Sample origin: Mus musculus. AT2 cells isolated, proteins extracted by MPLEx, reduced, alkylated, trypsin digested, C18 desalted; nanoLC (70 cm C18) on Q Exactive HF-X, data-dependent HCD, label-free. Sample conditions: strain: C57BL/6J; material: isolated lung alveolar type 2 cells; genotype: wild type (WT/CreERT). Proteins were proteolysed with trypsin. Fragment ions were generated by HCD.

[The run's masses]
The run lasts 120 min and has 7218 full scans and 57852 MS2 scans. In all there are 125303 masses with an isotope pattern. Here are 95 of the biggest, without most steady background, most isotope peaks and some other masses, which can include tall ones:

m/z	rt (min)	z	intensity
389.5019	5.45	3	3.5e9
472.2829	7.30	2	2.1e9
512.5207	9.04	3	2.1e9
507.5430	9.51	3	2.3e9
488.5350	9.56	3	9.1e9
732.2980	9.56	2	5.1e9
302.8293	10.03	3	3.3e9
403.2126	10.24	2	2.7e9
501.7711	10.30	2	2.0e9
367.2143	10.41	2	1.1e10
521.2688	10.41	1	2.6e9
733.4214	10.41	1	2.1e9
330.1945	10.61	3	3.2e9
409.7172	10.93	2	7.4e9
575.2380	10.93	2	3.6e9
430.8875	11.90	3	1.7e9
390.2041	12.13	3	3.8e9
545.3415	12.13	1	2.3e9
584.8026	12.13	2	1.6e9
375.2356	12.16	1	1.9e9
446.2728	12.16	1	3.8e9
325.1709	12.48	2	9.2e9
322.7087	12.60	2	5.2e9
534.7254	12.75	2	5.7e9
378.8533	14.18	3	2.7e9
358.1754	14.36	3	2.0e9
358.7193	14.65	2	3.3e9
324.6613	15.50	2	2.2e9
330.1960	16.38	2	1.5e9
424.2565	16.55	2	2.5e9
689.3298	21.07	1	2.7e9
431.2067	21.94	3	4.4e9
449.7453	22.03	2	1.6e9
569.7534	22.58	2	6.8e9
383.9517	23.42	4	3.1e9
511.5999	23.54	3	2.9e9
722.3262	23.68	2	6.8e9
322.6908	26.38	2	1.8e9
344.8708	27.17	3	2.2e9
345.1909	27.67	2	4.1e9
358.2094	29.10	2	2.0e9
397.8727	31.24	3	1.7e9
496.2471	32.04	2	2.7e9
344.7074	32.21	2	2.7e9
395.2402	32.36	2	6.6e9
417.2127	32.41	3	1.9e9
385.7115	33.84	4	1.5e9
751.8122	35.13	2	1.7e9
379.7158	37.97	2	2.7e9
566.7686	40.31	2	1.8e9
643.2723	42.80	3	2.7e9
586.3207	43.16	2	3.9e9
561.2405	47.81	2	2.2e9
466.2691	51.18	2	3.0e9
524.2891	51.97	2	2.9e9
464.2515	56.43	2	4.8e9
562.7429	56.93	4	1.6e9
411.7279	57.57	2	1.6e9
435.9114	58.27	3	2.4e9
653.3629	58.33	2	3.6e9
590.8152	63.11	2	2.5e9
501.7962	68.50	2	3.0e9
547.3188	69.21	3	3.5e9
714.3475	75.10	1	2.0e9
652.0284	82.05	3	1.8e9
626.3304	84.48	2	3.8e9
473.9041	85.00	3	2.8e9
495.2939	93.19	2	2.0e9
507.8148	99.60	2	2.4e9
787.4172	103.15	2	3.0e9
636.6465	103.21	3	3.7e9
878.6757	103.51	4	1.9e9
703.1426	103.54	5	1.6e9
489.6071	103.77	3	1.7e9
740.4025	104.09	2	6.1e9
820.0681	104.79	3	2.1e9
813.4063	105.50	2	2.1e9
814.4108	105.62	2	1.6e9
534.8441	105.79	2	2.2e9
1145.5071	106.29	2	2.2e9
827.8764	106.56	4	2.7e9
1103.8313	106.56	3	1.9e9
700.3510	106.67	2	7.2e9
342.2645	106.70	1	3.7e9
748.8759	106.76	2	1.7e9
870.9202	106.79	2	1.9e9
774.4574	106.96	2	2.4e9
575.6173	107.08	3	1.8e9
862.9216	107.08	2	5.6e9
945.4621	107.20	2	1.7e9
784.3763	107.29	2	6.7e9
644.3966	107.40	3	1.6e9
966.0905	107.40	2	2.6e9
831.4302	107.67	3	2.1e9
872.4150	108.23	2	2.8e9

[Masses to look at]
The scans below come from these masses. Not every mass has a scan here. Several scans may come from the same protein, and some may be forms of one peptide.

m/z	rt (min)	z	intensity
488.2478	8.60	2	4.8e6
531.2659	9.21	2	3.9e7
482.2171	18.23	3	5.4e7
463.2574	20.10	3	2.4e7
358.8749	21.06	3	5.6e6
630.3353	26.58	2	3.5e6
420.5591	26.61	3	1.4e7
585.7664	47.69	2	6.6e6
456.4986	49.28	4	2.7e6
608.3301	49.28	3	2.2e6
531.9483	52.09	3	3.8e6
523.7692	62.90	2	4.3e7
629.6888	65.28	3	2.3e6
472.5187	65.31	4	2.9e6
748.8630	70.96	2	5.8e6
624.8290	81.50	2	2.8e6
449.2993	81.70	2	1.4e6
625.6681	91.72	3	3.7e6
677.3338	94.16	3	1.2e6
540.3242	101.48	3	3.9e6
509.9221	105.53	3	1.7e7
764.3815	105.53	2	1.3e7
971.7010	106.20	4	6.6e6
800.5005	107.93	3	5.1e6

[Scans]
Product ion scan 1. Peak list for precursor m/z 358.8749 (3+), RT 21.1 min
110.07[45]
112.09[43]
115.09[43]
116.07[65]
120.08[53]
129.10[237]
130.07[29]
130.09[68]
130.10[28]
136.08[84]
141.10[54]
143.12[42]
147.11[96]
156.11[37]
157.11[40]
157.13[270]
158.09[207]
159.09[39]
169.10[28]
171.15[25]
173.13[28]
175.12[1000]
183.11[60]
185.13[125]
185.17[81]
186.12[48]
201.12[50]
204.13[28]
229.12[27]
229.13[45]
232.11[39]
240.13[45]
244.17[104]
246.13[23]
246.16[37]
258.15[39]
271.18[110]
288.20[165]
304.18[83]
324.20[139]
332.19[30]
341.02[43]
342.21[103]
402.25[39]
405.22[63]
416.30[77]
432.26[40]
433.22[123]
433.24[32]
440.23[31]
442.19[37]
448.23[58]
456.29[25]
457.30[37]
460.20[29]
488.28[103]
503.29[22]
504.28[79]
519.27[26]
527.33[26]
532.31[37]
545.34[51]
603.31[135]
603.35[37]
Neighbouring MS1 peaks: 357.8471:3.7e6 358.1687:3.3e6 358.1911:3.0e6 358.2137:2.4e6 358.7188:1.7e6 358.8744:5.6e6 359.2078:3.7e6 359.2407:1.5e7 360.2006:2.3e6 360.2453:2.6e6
Call: RFEPEKLR
Certainty: 0.99
Also possible: none found
Annotated peaks:
112.09: immonium R-NH3
120.08: immonium F
157.11: y_1-H2O
158.09: y_1-NH3
175.12: y_1
271.18: y_2-NH3
288.20: y_2
304.18: b_2
405.22: a_3
416.30: y_3
433.22: b_3
527.33: y_4-H2O
545.34: y_4

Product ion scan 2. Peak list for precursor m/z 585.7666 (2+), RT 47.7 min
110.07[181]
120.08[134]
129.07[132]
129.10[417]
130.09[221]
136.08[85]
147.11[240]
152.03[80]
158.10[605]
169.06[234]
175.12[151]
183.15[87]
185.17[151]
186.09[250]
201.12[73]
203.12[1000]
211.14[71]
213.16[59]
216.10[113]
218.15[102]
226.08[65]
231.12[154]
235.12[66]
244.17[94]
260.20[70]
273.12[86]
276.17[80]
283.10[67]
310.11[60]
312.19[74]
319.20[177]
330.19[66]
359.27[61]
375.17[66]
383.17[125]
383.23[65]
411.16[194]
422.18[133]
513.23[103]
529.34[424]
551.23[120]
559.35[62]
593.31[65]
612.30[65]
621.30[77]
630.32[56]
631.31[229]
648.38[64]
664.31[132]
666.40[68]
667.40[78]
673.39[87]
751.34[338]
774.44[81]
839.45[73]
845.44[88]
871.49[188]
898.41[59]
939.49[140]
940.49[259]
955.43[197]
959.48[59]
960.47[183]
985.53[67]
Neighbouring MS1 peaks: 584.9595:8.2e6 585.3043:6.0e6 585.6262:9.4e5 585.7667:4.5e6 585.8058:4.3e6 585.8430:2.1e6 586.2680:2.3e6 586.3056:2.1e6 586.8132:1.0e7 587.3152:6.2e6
Call: TNGFSLESC(+57.02)R
Certainty: 0.99
Also possible: none found
Annotated peaks:
120.08: immonium F
175.12: y_1
216.10: b_2
273.12: b_3
422.18: y_3
551.23: y_4
664.31: y_5
751.34: y_6
898.41: y_7
955.43: y_8

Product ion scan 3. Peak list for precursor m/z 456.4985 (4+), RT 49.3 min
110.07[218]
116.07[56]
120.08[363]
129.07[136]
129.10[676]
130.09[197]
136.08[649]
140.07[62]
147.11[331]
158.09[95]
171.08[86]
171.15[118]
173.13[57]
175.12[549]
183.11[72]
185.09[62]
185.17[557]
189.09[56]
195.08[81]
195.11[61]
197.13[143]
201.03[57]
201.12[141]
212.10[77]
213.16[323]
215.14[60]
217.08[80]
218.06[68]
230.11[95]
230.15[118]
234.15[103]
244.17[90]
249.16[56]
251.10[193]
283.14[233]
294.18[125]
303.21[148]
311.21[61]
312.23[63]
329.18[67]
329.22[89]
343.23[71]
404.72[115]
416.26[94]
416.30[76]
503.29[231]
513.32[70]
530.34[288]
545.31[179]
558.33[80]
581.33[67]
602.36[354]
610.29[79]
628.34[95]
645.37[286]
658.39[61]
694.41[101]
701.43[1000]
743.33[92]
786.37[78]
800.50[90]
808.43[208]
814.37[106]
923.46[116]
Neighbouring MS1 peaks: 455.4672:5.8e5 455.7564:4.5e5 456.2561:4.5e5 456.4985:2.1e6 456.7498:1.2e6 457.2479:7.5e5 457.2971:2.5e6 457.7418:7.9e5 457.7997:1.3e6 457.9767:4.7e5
Call: TKVTQLQTDYDNLKR
Certainty: 0.99
Also possible: none found
Annotated peaks:
136.08: immonium Y
158.09: y_1-NH3
175.12: y_1
230.15: b_2
303.21: y_2
311.21: b_3-H2O
329.18: internal-VTQ
329.22: b_3
404.72: y_6++
416.30: y_3
513.32: y_4-NH3
530.34: y_4
558.33: b_5
628.34: y_5-NH3
645.37: y_5
808.43: y_6
923.46: y_7

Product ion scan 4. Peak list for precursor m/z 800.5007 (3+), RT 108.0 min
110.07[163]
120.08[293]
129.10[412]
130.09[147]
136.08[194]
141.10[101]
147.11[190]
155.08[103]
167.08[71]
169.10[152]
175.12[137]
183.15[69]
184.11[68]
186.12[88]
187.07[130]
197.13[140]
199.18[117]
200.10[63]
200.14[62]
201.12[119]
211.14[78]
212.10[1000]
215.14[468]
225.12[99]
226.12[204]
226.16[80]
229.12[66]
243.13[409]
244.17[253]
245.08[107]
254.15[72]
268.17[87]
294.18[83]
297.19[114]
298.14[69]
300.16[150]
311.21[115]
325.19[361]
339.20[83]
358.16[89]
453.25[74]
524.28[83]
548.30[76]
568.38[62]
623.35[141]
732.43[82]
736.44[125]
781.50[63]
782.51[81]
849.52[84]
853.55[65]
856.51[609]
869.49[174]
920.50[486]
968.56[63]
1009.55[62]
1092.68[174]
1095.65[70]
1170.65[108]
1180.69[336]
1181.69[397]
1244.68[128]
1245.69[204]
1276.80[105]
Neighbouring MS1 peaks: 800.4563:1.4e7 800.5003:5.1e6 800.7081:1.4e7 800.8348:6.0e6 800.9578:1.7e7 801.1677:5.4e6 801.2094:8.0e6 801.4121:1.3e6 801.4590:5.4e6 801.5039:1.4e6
Call: LLGK(+57.02)VTIAQGGVLPNIQAVLLPK
Certainty: 0.20
Also possible: (+57.02)-LLGKVTIAQGGVLPNIQAVLLPK (0.15)
Same sequence; the site is what is uncertain.
Annotated peaks (best match):
129.10: y_1-H2O
130.09: y_1-NH3
147.11: y_1
199.18: a_2
226.16: b_4-H2O++
244.17: y_2
568.38: b_5
782.51: b_7
853.55: b_8
1092.68: y_10
1095.65: b_11

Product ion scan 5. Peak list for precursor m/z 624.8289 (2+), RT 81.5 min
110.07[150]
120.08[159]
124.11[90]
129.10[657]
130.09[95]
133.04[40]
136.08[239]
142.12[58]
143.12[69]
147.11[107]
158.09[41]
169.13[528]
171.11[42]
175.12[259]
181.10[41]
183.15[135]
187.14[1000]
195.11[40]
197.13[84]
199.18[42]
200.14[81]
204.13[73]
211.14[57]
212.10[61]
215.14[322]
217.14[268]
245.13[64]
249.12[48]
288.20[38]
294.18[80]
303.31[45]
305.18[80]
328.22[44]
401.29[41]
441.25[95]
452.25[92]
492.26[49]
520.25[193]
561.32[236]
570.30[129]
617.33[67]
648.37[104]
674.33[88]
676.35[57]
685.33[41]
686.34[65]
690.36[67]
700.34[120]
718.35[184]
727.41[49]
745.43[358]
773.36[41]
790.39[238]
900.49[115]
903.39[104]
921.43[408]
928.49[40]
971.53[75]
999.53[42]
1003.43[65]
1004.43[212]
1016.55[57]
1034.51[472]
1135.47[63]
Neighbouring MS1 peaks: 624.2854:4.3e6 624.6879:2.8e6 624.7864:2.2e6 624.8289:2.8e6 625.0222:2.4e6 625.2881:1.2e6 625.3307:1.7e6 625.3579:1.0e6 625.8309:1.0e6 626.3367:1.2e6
Call: TIIMNDC(+57.02)IIR
Certainty: 0.99
Also possible: none found
Annotated peaks:
133.04: immonium C(cam)
158.09: y_1-NH3
175.12: y_1
187.14: a_2
197.13: b_2-H2O
215.14: b_2
288.20: y_2
328.22: b_3
401.29: y_3
441.25: b_4-H2O
561.32: y_4
676.35: y_5
773.36: y_6-NH3
790.39: y_6
921.43: y_7
1034.51: y_8

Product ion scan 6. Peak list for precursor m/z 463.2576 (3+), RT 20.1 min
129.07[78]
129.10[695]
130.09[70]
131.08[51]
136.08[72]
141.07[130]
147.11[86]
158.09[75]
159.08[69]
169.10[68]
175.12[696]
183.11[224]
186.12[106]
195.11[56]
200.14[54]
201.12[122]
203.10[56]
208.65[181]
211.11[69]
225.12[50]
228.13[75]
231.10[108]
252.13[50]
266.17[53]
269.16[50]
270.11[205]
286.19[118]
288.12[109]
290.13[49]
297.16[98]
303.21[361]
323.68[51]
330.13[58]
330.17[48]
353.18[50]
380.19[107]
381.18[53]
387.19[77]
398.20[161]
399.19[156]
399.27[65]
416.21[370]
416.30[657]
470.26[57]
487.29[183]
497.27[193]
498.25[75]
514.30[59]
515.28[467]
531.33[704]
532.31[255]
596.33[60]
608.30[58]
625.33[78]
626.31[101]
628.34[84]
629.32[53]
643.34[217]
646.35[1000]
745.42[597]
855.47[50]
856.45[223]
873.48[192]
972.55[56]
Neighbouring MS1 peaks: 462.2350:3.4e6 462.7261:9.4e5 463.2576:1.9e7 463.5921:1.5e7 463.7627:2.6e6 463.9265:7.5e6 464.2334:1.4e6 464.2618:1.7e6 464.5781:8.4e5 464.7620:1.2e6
Call: KGTEVQVDDIKR
Certainty: 0.99
Also possible: none found
Annotated peaks:
131.08: internal-GT-CO
141.07: internal-GT-H2O
158.09: y_1-NH3
159.08: internal-GT
169.10: b_2-NH3
175.12: y_1
186.12: b_2
200.14: y_3-NH3++
203.10: internal-TE-CO
208.65: y_3++
228.13: internal-VQ
231.10: internal-TE
266.17: y_4++
269.16: b_3-H2O
270.11: internal-GTE-H2O
286.19: y_2-NH3
288.12: internal-GTE
303.21: y_2
323.68: y_5++
330.13: internal-VDD
330.17: internal-TEV
387.19: internal-GTEV
398.20: b_4-H2O
399.19: b_4-NH3
399.27: y_3-NH3
416.21: b_4
416.30: y_3
487.29: a_5
497.27: b_5-H2O
498.25: b_5-NH3
514.30: y_4-NH3
515.28: b_5
531.33: y_4
625.33: b_6-H2O
626.31: b_6-NH3
628.34: y_5-H2O
629.32: y_5-NH3
643.34: b_6
646.35: y_5
745.42: y_6
855.47: y_7-H2O
856.45: y_7-NH3
873.48: y_7
972.55: y_8

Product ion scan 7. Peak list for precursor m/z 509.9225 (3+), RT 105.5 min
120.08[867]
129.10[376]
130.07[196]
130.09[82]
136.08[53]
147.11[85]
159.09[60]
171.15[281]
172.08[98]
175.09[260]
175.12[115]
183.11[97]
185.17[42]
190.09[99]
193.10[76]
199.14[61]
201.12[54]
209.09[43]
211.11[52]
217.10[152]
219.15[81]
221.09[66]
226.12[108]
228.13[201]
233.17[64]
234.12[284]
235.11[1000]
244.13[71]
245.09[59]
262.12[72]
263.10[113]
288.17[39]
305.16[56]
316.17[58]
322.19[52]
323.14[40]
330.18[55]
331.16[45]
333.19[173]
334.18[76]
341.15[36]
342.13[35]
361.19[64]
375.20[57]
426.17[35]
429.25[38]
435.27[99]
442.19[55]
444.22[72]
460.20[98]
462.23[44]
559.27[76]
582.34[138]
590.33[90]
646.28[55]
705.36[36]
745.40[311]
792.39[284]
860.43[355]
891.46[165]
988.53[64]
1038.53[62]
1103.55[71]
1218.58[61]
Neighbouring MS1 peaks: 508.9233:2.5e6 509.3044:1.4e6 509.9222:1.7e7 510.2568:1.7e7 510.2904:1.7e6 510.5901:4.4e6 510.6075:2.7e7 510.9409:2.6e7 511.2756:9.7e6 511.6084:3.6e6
Call: DFINFVSDKEWK
Certainty: 0.99
Also possible: none found
Annotated peaks:
120.08: immonium F
129.10: y_1-H2O
130.09: y_1-NH3
147.11: y_1
159.09: immonium W
235.11: a_2
245.09: b_2-H2O
263.10: b_2
316.17: y_2-NH3
331.16: internal-SDK
333.19: y_2
334.18: internal-FVS
361.19: internal-NFV
375.20: internal-FIN
444.22: y_3-H2O
460.20: internal-SDKE
462.23: y_3
590.33: y_4
705.36: y_5
792.39: y_6
891.46: y_7
1038.53: y_8
Probable second peptide in the scan: VVLDDKDYFLFR, charge 3, m/z 510.61; its peaks: y_1 175.12, b_2 199.14, y_2 322.19, y_3 435.27, y_4 582.34, y_5 745.40, y_6 860.43, y_7 988.53, y_8 1103.55, y_9 1218.58

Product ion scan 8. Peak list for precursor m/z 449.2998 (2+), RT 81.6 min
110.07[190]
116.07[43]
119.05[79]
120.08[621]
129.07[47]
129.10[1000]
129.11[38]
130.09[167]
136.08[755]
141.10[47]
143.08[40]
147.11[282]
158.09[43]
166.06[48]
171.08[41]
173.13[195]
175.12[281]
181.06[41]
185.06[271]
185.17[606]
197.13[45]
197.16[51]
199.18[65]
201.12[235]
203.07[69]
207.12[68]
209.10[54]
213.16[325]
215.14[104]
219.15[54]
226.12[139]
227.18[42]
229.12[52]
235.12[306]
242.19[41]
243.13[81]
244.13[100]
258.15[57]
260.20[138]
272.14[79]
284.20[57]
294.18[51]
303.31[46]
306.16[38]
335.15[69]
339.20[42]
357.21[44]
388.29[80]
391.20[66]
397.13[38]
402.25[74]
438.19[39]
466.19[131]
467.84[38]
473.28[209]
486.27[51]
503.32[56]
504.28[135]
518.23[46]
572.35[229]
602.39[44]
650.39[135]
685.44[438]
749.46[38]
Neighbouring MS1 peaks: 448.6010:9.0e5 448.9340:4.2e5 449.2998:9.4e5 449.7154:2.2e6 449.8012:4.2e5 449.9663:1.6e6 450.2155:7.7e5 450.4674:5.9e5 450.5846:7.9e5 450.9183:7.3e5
Call: LVLVALNR
Certainty: 0.99
Also possible: none found
Annotated peaks:
158.09: y_1-NH3
175.12: y_1
185.17: a_2
213.16: b_2
272.14: y_2-NH3
284.20: internal-LVA
402.25: y_3
473.28: y_4
572.35: y_5
685.44: y_6

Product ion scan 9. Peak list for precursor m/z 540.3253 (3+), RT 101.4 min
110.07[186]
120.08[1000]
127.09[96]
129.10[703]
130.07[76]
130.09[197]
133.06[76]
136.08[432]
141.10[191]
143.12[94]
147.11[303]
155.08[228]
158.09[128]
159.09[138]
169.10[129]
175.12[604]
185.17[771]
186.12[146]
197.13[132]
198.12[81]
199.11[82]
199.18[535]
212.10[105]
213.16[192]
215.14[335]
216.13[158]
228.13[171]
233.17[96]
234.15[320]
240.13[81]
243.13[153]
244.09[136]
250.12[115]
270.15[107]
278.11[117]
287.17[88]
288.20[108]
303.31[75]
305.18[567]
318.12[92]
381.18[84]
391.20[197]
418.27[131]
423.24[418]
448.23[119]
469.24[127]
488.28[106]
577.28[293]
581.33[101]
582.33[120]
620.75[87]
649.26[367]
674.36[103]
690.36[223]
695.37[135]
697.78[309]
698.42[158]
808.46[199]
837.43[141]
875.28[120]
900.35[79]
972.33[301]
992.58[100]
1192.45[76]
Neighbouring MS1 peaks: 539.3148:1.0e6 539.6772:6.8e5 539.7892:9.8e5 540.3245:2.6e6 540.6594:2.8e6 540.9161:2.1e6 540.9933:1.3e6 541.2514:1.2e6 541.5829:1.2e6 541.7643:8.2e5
Call: LVQTK(+57.02)AILNYIASK
Certainty: 0.70
Also possible: none found
Annotated peaks:
129.10: y_1-H2O
130.09: y_1-NH3
136.08: immonium Y
147.11: y_1
185.17: a_2
213.16: b_2
216.13: y_2-H2O
234.15: y_2
287.17: y_3-H2O
305.18: y_3
391.20: internal-LNY
418.27: y_4
488.28: y_9-NH3++
581.33: y_5
695.37: y_6
698.42: b_6
808.46: y_7
992.58: y_9

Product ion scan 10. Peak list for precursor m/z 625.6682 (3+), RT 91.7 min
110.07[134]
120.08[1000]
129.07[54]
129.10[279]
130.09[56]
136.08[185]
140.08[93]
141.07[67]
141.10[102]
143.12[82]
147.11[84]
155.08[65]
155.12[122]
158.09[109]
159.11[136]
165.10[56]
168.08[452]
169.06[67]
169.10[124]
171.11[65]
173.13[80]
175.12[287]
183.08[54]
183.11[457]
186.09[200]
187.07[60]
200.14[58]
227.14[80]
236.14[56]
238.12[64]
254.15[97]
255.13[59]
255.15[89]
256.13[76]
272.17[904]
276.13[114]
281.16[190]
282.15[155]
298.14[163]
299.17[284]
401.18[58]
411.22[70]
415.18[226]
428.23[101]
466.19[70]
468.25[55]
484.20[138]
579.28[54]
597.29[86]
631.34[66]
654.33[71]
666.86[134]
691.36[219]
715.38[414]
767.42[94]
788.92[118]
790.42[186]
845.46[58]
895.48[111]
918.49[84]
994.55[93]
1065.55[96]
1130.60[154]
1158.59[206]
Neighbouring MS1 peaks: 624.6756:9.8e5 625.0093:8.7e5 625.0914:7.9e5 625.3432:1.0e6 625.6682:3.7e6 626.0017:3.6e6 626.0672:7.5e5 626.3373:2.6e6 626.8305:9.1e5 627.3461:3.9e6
Call: QGIFPASYVQINREPR
Certainty: 0.90
Also possible: none found
Annotated peaks:
120.08: immonium F
136.08: immonium Y
141.10: internal-PA-CO
143.12: internal-GI-CO
158.09: a_2
168.08: b_2-H2O
169.06: b_2-NH3
169.10: internal-PA
171.11: internal-GI
175.12: y_1
186.09: b_2
238.12: internal-PAS-H2O
255.15: y_2-NH3
256.13: internal-PAS
272.17: y_2
281.16: b_3-H2O
282.15: b_3-NH3
299.17: b_3
428.23: b_4-H2O
631.34: y_10++
654.33: y_5-NH3
666.86: y_11++
715.38: y_12++
767.42: y_6-NH3
788.92: y_13++
845.46: y_14++
895.48: y_7-NH3
994.55: y_8-NH3

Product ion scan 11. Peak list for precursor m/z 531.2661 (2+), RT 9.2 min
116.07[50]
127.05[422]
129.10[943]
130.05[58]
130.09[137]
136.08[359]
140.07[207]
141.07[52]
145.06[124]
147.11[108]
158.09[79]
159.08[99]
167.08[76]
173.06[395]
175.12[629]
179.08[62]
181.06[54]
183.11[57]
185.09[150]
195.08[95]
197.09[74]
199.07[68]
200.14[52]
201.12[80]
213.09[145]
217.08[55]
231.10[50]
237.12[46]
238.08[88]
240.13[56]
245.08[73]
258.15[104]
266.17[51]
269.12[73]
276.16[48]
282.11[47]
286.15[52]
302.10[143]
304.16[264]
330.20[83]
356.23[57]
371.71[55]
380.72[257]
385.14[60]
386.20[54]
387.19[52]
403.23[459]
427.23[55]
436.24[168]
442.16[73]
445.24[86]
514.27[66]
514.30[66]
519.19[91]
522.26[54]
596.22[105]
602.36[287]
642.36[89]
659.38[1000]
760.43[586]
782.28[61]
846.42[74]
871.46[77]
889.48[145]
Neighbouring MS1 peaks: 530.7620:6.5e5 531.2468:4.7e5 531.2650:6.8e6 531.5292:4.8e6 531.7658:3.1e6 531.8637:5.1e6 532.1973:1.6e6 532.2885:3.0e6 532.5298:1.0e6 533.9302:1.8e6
Call: GDETGAKVER
Certainty: 0.99
Also possible: none found
Annotated peaks:
141.07: internal-TG-H2O
145.06: a_2
158.09: y_1-NH3
159.08: internal-TG
173.06: b_2
175.12: y_1
200.14: internal-AK
213.09: internal-ET-H2O
217.08: internal-DE-CO
231.10: internal-ET
245.08: internal-DE
286.15: y_2-H2O
302.10: b_3
304.16: y_2
330.20: y_6++
356.23: internal-GAKV
371.71: y_7-H2O++
380.72: y_7++
385.14: b_4-H2O
386.20: y_3-NH3
403.23: y_3
436.24: y_8-H2O++
442.16: b_5-H2O
445.24: y_8++
514.30: y_4-NH3
522.26: precursor-H2O++
602.36: y_5
642.36: y_6-NH3
659.38: y_6
760.43: y_7
871.46: y_8-H2O
889.48: y_8

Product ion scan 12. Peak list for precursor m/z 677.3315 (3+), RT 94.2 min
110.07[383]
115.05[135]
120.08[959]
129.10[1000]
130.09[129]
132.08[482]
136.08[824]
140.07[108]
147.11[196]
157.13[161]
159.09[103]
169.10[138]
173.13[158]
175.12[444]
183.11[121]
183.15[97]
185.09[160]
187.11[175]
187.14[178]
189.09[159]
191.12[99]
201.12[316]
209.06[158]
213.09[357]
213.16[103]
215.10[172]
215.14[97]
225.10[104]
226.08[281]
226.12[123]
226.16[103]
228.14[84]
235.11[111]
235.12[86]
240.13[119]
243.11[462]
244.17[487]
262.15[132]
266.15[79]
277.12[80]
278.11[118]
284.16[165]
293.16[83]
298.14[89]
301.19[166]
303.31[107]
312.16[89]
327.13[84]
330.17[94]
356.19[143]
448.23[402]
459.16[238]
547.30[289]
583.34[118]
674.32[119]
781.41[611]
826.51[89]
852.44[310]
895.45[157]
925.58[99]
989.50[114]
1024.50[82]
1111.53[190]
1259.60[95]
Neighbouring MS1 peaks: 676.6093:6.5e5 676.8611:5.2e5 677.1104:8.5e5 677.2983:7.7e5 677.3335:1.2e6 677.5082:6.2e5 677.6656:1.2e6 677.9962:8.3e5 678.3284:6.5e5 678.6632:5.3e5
Call: NQISTLDFSENPHVWSR
Certainty: 0.99
Also possible: none found
Annotated peaks:
110.07: immonium H
120.08: immonium F
159.09: immonium W
175.12: y_1
225.10: b_2-H2O
226.08: b_2-NH3
243.11: b_2
262.15: y_2
312.16: internal-TLD-H2O
330.17: internal-TLD
356.19: b_3
448.23: y_3
547.30: y_4
781.41: y_6
895.45: y_7
1024.50: y_8
1111.53: y_9

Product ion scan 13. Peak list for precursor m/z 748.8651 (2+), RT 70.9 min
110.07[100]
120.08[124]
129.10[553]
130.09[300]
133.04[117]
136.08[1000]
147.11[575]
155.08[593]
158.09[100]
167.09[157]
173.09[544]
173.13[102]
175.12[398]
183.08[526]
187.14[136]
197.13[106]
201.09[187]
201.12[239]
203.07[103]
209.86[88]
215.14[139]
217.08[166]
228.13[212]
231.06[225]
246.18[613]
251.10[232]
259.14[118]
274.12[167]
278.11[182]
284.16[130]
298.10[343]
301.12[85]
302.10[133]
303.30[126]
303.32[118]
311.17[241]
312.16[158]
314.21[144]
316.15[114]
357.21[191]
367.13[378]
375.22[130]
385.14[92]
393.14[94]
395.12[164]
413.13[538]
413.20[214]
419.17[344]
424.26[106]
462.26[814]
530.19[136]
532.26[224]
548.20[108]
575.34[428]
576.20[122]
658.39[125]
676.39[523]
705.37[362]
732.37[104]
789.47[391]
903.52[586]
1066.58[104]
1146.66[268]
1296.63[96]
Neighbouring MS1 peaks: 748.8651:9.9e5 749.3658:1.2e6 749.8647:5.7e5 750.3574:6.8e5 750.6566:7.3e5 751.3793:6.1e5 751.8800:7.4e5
Call: EADDYNLTISEVK
Certainty: 0.99
Also possible: none found
Annotated peaks:
129.10: y_1-H2O
130.09: y_1-NH3
136.08: immonium Y
147.11: y_1
173.09: a_2
173.13: internal-IS-CO
183.08: b_2-H2O
187.14: internal-LT-CO
197.13: internal-LT-H2O
201.09: b_2
201.12: internal-IS
203.07: internal-DD-CO
215.14: internal-LT
217.08: internal-SE
228.13: internal-NL
231.06: internal-DD
246.18: y_2
278.11: internal-YN
298.10: b_3-H2O
302.10: internal-ADD
316.15: internal-SEV
357.21: y_3-H2O
375.22: y_3
393.14: internal-DYN
413.13: b_4-H2O
462.26: y_4
575.34: y_5
576.20: b_5-H2O
676.39: y_6
789.47: y_7
903.52: y_8
1066.58: y_9
1296.63: y_11

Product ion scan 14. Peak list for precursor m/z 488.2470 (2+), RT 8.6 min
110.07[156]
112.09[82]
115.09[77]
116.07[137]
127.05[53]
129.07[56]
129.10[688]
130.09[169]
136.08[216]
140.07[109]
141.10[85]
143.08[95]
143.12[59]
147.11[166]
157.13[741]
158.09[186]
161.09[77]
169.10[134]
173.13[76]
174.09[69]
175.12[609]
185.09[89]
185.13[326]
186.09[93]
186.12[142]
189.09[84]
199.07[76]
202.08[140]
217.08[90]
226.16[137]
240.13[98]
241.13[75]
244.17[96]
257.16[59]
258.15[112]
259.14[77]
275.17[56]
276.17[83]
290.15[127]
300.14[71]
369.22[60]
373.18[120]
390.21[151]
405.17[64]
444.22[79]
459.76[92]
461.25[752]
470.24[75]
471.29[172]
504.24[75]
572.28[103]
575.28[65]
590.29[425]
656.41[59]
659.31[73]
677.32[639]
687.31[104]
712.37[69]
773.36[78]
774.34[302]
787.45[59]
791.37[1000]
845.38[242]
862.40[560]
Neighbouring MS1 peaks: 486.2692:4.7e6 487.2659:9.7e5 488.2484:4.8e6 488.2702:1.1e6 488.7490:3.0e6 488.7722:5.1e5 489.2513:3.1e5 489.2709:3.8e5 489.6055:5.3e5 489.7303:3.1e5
Call: LANSEANTR
Certainty: 0.99
Also possible: none found
Annotated peaks:
112.09: immonium R-NH3
157.13: a_2
158.09: y_1-NH3
174.09: internal-NS-CO
175.12: y_1
185.13: b_2
186.09: internal-AN
189.09: internal-SE-CO
199.07: internal-SE-H2O
202.08: internal-NS
217.08: internal-SE
259.14: y_2-NH3
276.17: y_2
373.18: y_3-NH3
390.21: y_3
444.22: y_4-NH3
461.25: y_4
572.28: y_5-H2O
590.29: y_5
659.31: y_6-H2O
677.32: y_6
773.36: y_7-H2O
774.34: y_7-NH3
791.37: y_7
845.38: y_8-NH3
862.40: y_8

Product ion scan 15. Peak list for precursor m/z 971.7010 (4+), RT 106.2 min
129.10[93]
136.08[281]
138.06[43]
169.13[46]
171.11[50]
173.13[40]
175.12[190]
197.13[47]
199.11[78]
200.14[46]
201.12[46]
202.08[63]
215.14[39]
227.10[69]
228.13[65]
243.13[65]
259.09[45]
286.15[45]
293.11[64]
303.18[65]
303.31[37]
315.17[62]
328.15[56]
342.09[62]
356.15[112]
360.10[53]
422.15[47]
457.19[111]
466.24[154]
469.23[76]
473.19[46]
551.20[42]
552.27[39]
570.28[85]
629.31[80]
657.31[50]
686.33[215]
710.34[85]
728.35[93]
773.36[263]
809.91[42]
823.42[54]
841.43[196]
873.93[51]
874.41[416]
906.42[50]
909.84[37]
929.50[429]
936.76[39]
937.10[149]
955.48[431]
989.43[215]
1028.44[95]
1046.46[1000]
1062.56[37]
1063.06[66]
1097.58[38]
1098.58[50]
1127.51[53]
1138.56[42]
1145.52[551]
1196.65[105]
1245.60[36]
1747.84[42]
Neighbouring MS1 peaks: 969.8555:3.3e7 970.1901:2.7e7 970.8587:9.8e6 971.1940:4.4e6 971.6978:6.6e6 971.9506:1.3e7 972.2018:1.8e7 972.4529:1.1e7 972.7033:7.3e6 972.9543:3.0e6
Call: TPEELSAIKQVYEEEYGSNLEDDVVGDTSGYYQR
Certainty: 0.99
Also possible: none found
Annotated peaks:
136.08: immonium Y
171.11: a_2
173.13: internal-LS-CO
175.12: y_1
199.11: b_2
200.14: internal-QV-CO
201.12: internal-LS
202.08: internal-SN
215.14: internal-EL-CO
227.10: internal-PE
228.13: internal-QV
243.13: internal-EL
259.09: internal-EE
286.15: y_2-NH3
293.11: internal-YE
303.18: y_2
315.17: internal-SNL
328.15: b_3
342.09: internal-EDD-H2O
356.15: internal-PEE
360.10: internal-EDD
422.15: internal-YEE
457.19: b_4
466.24: y_3
469.23: internal-PEEL
473.19: internal-LEDD
551.20: internal-YEEE
552.27: b_5-H2O
570.28: b_5
629.31: y_4
657.31: b_6
686.33: y_5
710.34: b_7-H2O
728.35: b_7
773.36: y_6
823.42: b_8-H2O
841.43: b_8
873.93: b_15++
874.41: y_7
989.43: y_8
1028.44: y_9-H2O
1046.46: y_9
1097.58: b_10
1098.58: b_10 iso1
1127.51: y_10-H2O
1145.52: y_10
1196.65: b_11

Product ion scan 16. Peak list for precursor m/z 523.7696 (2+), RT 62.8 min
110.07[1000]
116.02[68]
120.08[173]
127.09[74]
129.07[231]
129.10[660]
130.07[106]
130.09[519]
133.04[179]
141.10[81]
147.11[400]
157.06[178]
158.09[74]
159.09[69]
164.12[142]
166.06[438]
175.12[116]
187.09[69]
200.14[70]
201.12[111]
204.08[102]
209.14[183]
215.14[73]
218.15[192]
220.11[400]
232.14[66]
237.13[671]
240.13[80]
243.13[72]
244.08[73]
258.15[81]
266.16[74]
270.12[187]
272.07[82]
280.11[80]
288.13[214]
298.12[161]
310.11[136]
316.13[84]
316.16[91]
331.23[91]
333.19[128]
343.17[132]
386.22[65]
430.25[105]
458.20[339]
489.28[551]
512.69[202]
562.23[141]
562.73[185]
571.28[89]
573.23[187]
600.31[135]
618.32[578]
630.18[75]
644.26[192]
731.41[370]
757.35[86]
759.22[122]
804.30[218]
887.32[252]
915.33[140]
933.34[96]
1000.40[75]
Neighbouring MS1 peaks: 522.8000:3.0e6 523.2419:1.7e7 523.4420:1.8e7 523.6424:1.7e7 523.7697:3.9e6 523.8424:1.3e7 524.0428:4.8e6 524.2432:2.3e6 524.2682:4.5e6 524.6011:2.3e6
Call: EWIEGVTGR
Certainty: 0.99
Also possible: none found
Annotated peaks:
158.09: y_1-NH3
159.09: immonium W
175.12: y_1
232.14: y_2
240.13: internal-GVT-H2O
258.15: internal-GVT
288.13: a_2
298.12: b_2-H2O
316.13: b_2
316.16: y_3-NH3
333.19: y_3
489.28: y_5
600.31: y_6-H2O
618.32: y_6
731.41: y_7

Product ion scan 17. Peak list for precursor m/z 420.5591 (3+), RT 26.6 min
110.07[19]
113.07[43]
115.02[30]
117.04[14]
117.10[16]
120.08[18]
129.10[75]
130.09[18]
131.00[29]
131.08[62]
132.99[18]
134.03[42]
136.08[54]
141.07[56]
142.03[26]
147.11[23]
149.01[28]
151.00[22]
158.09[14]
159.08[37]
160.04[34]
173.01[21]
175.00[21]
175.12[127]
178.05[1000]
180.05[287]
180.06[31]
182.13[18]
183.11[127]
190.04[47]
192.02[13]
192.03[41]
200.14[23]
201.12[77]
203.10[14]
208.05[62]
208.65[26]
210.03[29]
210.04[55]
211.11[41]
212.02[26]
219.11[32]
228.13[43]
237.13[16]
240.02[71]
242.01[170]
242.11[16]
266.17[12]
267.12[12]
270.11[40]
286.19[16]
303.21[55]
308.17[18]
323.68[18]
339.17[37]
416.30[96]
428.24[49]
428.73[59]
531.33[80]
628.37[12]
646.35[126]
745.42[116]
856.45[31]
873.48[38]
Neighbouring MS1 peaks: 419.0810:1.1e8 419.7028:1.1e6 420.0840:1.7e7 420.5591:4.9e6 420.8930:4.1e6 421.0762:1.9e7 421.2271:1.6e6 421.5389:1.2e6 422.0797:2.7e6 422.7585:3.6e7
Relative to scan 6, the neutral mass is about 128.10 Da lighter. Recurring here: scan 6's y_3, y_3++, y_4, y_4++, y_5, y_5++, y_6 and y_7.
Call: GTEVQVDDIKR
Certainty: 0.99
Also possible: none found
Annotated peaks:
131.08: a_2
141.07: b_2-H2O
158.09: y_1-NH3
159.08: b_2
175.12: y_1
200.14: y_3-NH3++
208.65: y_3++
266.17: y_4++
270.11: b_3-H2O
286.19: y_2-NH3
303.21: y_2
323.68: y_5++
416.30: y_3
428.24: y_7-H2O++
428.73: y_7-NH3++
531.33: y_4
646.35: y_5
745.42: y_6
856.45: y_7-NH3
873.48: y_7

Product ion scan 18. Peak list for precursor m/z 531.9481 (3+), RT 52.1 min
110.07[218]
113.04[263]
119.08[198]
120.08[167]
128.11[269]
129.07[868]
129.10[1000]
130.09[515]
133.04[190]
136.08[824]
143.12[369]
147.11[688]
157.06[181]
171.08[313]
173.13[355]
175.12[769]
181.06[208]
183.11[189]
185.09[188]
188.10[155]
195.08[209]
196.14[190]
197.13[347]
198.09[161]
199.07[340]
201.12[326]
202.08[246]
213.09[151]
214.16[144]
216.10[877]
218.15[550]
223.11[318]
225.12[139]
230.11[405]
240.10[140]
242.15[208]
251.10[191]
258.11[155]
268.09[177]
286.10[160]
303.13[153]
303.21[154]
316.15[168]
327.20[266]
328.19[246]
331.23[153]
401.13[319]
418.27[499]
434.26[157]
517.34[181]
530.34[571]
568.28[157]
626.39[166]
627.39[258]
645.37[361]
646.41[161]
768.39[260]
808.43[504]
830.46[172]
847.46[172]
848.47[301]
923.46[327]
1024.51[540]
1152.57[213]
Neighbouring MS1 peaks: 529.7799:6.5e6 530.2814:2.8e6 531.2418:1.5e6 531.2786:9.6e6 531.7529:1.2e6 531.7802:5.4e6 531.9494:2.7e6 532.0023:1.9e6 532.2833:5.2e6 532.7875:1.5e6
Relative to scan 3, the neutral mass is about 229.14 Da lighter. The peaks in common include that scan's y_1, y_2, y_4, y_5, y_6 and y_7.
Call: VTQLQTDYDNLKR
Certainty: 0.99
Also possible: none found
Annotated peaks:
136.08: immonium Y
173.13: a_2
175.12: y_1
183.11: b_2-H2O
201.12: b_2
303.21: y_2
530.34: y_4
568.28: y_9-NH3++
645.37: y_5
768.39: b_7-H2O
808.43: y_6
923.46: y_7
1024.51: y_8
1152.57: y_9

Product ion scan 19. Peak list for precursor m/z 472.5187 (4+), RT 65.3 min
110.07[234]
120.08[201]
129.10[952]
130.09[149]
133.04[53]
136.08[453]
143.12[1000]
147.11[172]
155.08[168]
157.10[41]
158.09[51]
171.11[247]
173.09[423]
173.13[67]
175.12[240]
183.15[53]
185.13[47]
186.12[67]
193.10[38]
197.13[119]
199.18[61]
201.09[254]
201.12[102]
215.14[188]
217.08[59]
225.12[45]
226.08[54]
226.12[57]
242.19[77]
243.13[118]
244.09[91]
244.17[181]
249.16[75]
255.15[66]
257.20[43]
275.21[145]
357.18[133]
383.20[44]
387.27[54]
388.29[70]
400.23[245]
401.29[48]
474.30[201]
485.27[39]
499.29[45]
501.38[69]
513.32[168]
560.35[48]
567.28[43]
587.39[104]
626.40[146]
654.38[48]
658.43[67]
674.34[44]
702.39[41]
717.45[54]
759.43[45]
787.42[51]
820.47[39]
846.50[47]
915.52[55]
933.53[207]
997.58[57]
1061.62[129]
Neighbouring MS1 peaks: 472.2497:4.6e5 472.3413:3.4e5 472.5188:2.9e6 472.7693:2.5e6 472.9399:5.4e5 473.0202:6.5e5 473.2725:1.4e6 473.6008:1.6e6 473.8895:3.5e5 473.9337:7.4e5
Call: AVAELENVKSESELLKK
Certainty: 0.99
Also possible: none found
Annotated peaks:
129.10: y_1-H2O
130.09: y_1-NH3
143.12: a_2
147.11: y_1
171.11: b_2
257.20: y_2-H2O
275.21: y_2
357.18: internal-LEN
388.29: y_3
501.38: y_4
702.39: y_12++
717.45: y_6
846.50: y_7
915.52: y_8-H2O
933.53: y_8
1061.62: y_9
Probable second peptide in the scan: KLAAQSC(+57.02)ALSLVR, charge 3, m/z 472.94; its peaks: y_1 175.12, b_2 242.19, y_3 387.27, y_4 474.30, y_5 587.39, y_6 658.43

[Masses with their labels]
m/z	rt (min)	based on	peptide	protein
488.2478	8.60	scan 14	LANSEANTR	Plekhf2
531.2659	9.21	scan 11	GDETGAKVER	Rps3a
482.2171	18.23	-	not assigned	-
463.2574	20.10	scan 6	KGTEVQVDDIKR	Ruvbl2
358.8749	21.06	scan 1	RFEPEKLR	Cnn1
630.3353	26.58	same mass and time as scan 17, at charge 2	GTEVQVDDIKR	Ruvbl2
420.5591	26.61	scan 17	GTEVQVDDIKR	Ruvbl2
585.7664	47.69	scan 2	TNGFSLESC(+57.02)R	Capn1
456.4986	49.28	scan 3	TKVTQLQTDYDNLKR	Cep135
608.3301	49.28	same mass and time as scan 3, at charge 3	TKVTQLQTDYDNLKR	Cep135
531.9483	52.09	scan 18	VTQLQTDYDNLKR	Cep135
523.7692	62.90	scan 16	EWIEGVTGR	Cnn1
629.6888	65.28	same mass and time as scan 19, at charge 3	AVAELENVKSESELLKK	Cep135
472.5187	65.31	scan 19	AVAELENVKSESELLKK	Cep135
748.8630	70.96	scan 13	EADDYNLTISEVK	Muc1
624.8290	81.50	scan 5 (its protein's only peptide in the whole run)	TIIMNDC(+57.02)IIR	Dctn5 (rests on one peptide)
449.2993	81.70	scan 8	LVLVALNR	Lrrk2
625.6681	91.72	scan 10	QGIFPASYVQINREPR	Sorbs3
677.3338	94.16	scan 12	NQISTLDFSENPHVWSR	Lrrk2
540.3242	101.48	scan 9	LVQTK(+57.02)AILNYIASK (uncertain)	Gsta3, if the peptide is right
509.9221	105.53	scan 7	DFINFVSDKEWK	Tmx1
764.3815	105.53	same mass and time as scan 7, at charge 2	DFINFVSDKEWK	Tmx1
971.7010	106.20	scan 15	TPEELSAIKQVYEEEYGSNLEDDVVGDTSGYYQR	Anxa5
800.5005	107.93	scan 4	LLGK(+57.02)VTIAQGGVLPNIQAVLLPK (only a guess)	Hist2h2aa1 (or a close relative), if the peptide is right

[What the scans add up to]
- Scans 1 and 16: 2 peptides of Calponin-1 (Cnn1, Q08091). These scans cover residues 36-44 and 151-158 of its 297 residues.
- Scans 3, 18 and 19: 3 peptides of Centrosomal protein of 135 kDa (Cep135, Q6P5D4). These scans cover residues 1005-1021 and 1084-1098 of its 1140 residues.
- Scans 6 and 17: 2 peptides of RuvB-like 2 (Ruvbl2, Q9WTM5). These scans cover residues 417-428 of its 463 residues.
- Scans 8 and 12: 2 peptides of Leucine-rich repeat serine/threonine-protein kinase 2 (Lrrk2, Q5S006). These scans cover residues 545-552 and 1230-1246 of its 2527 residues.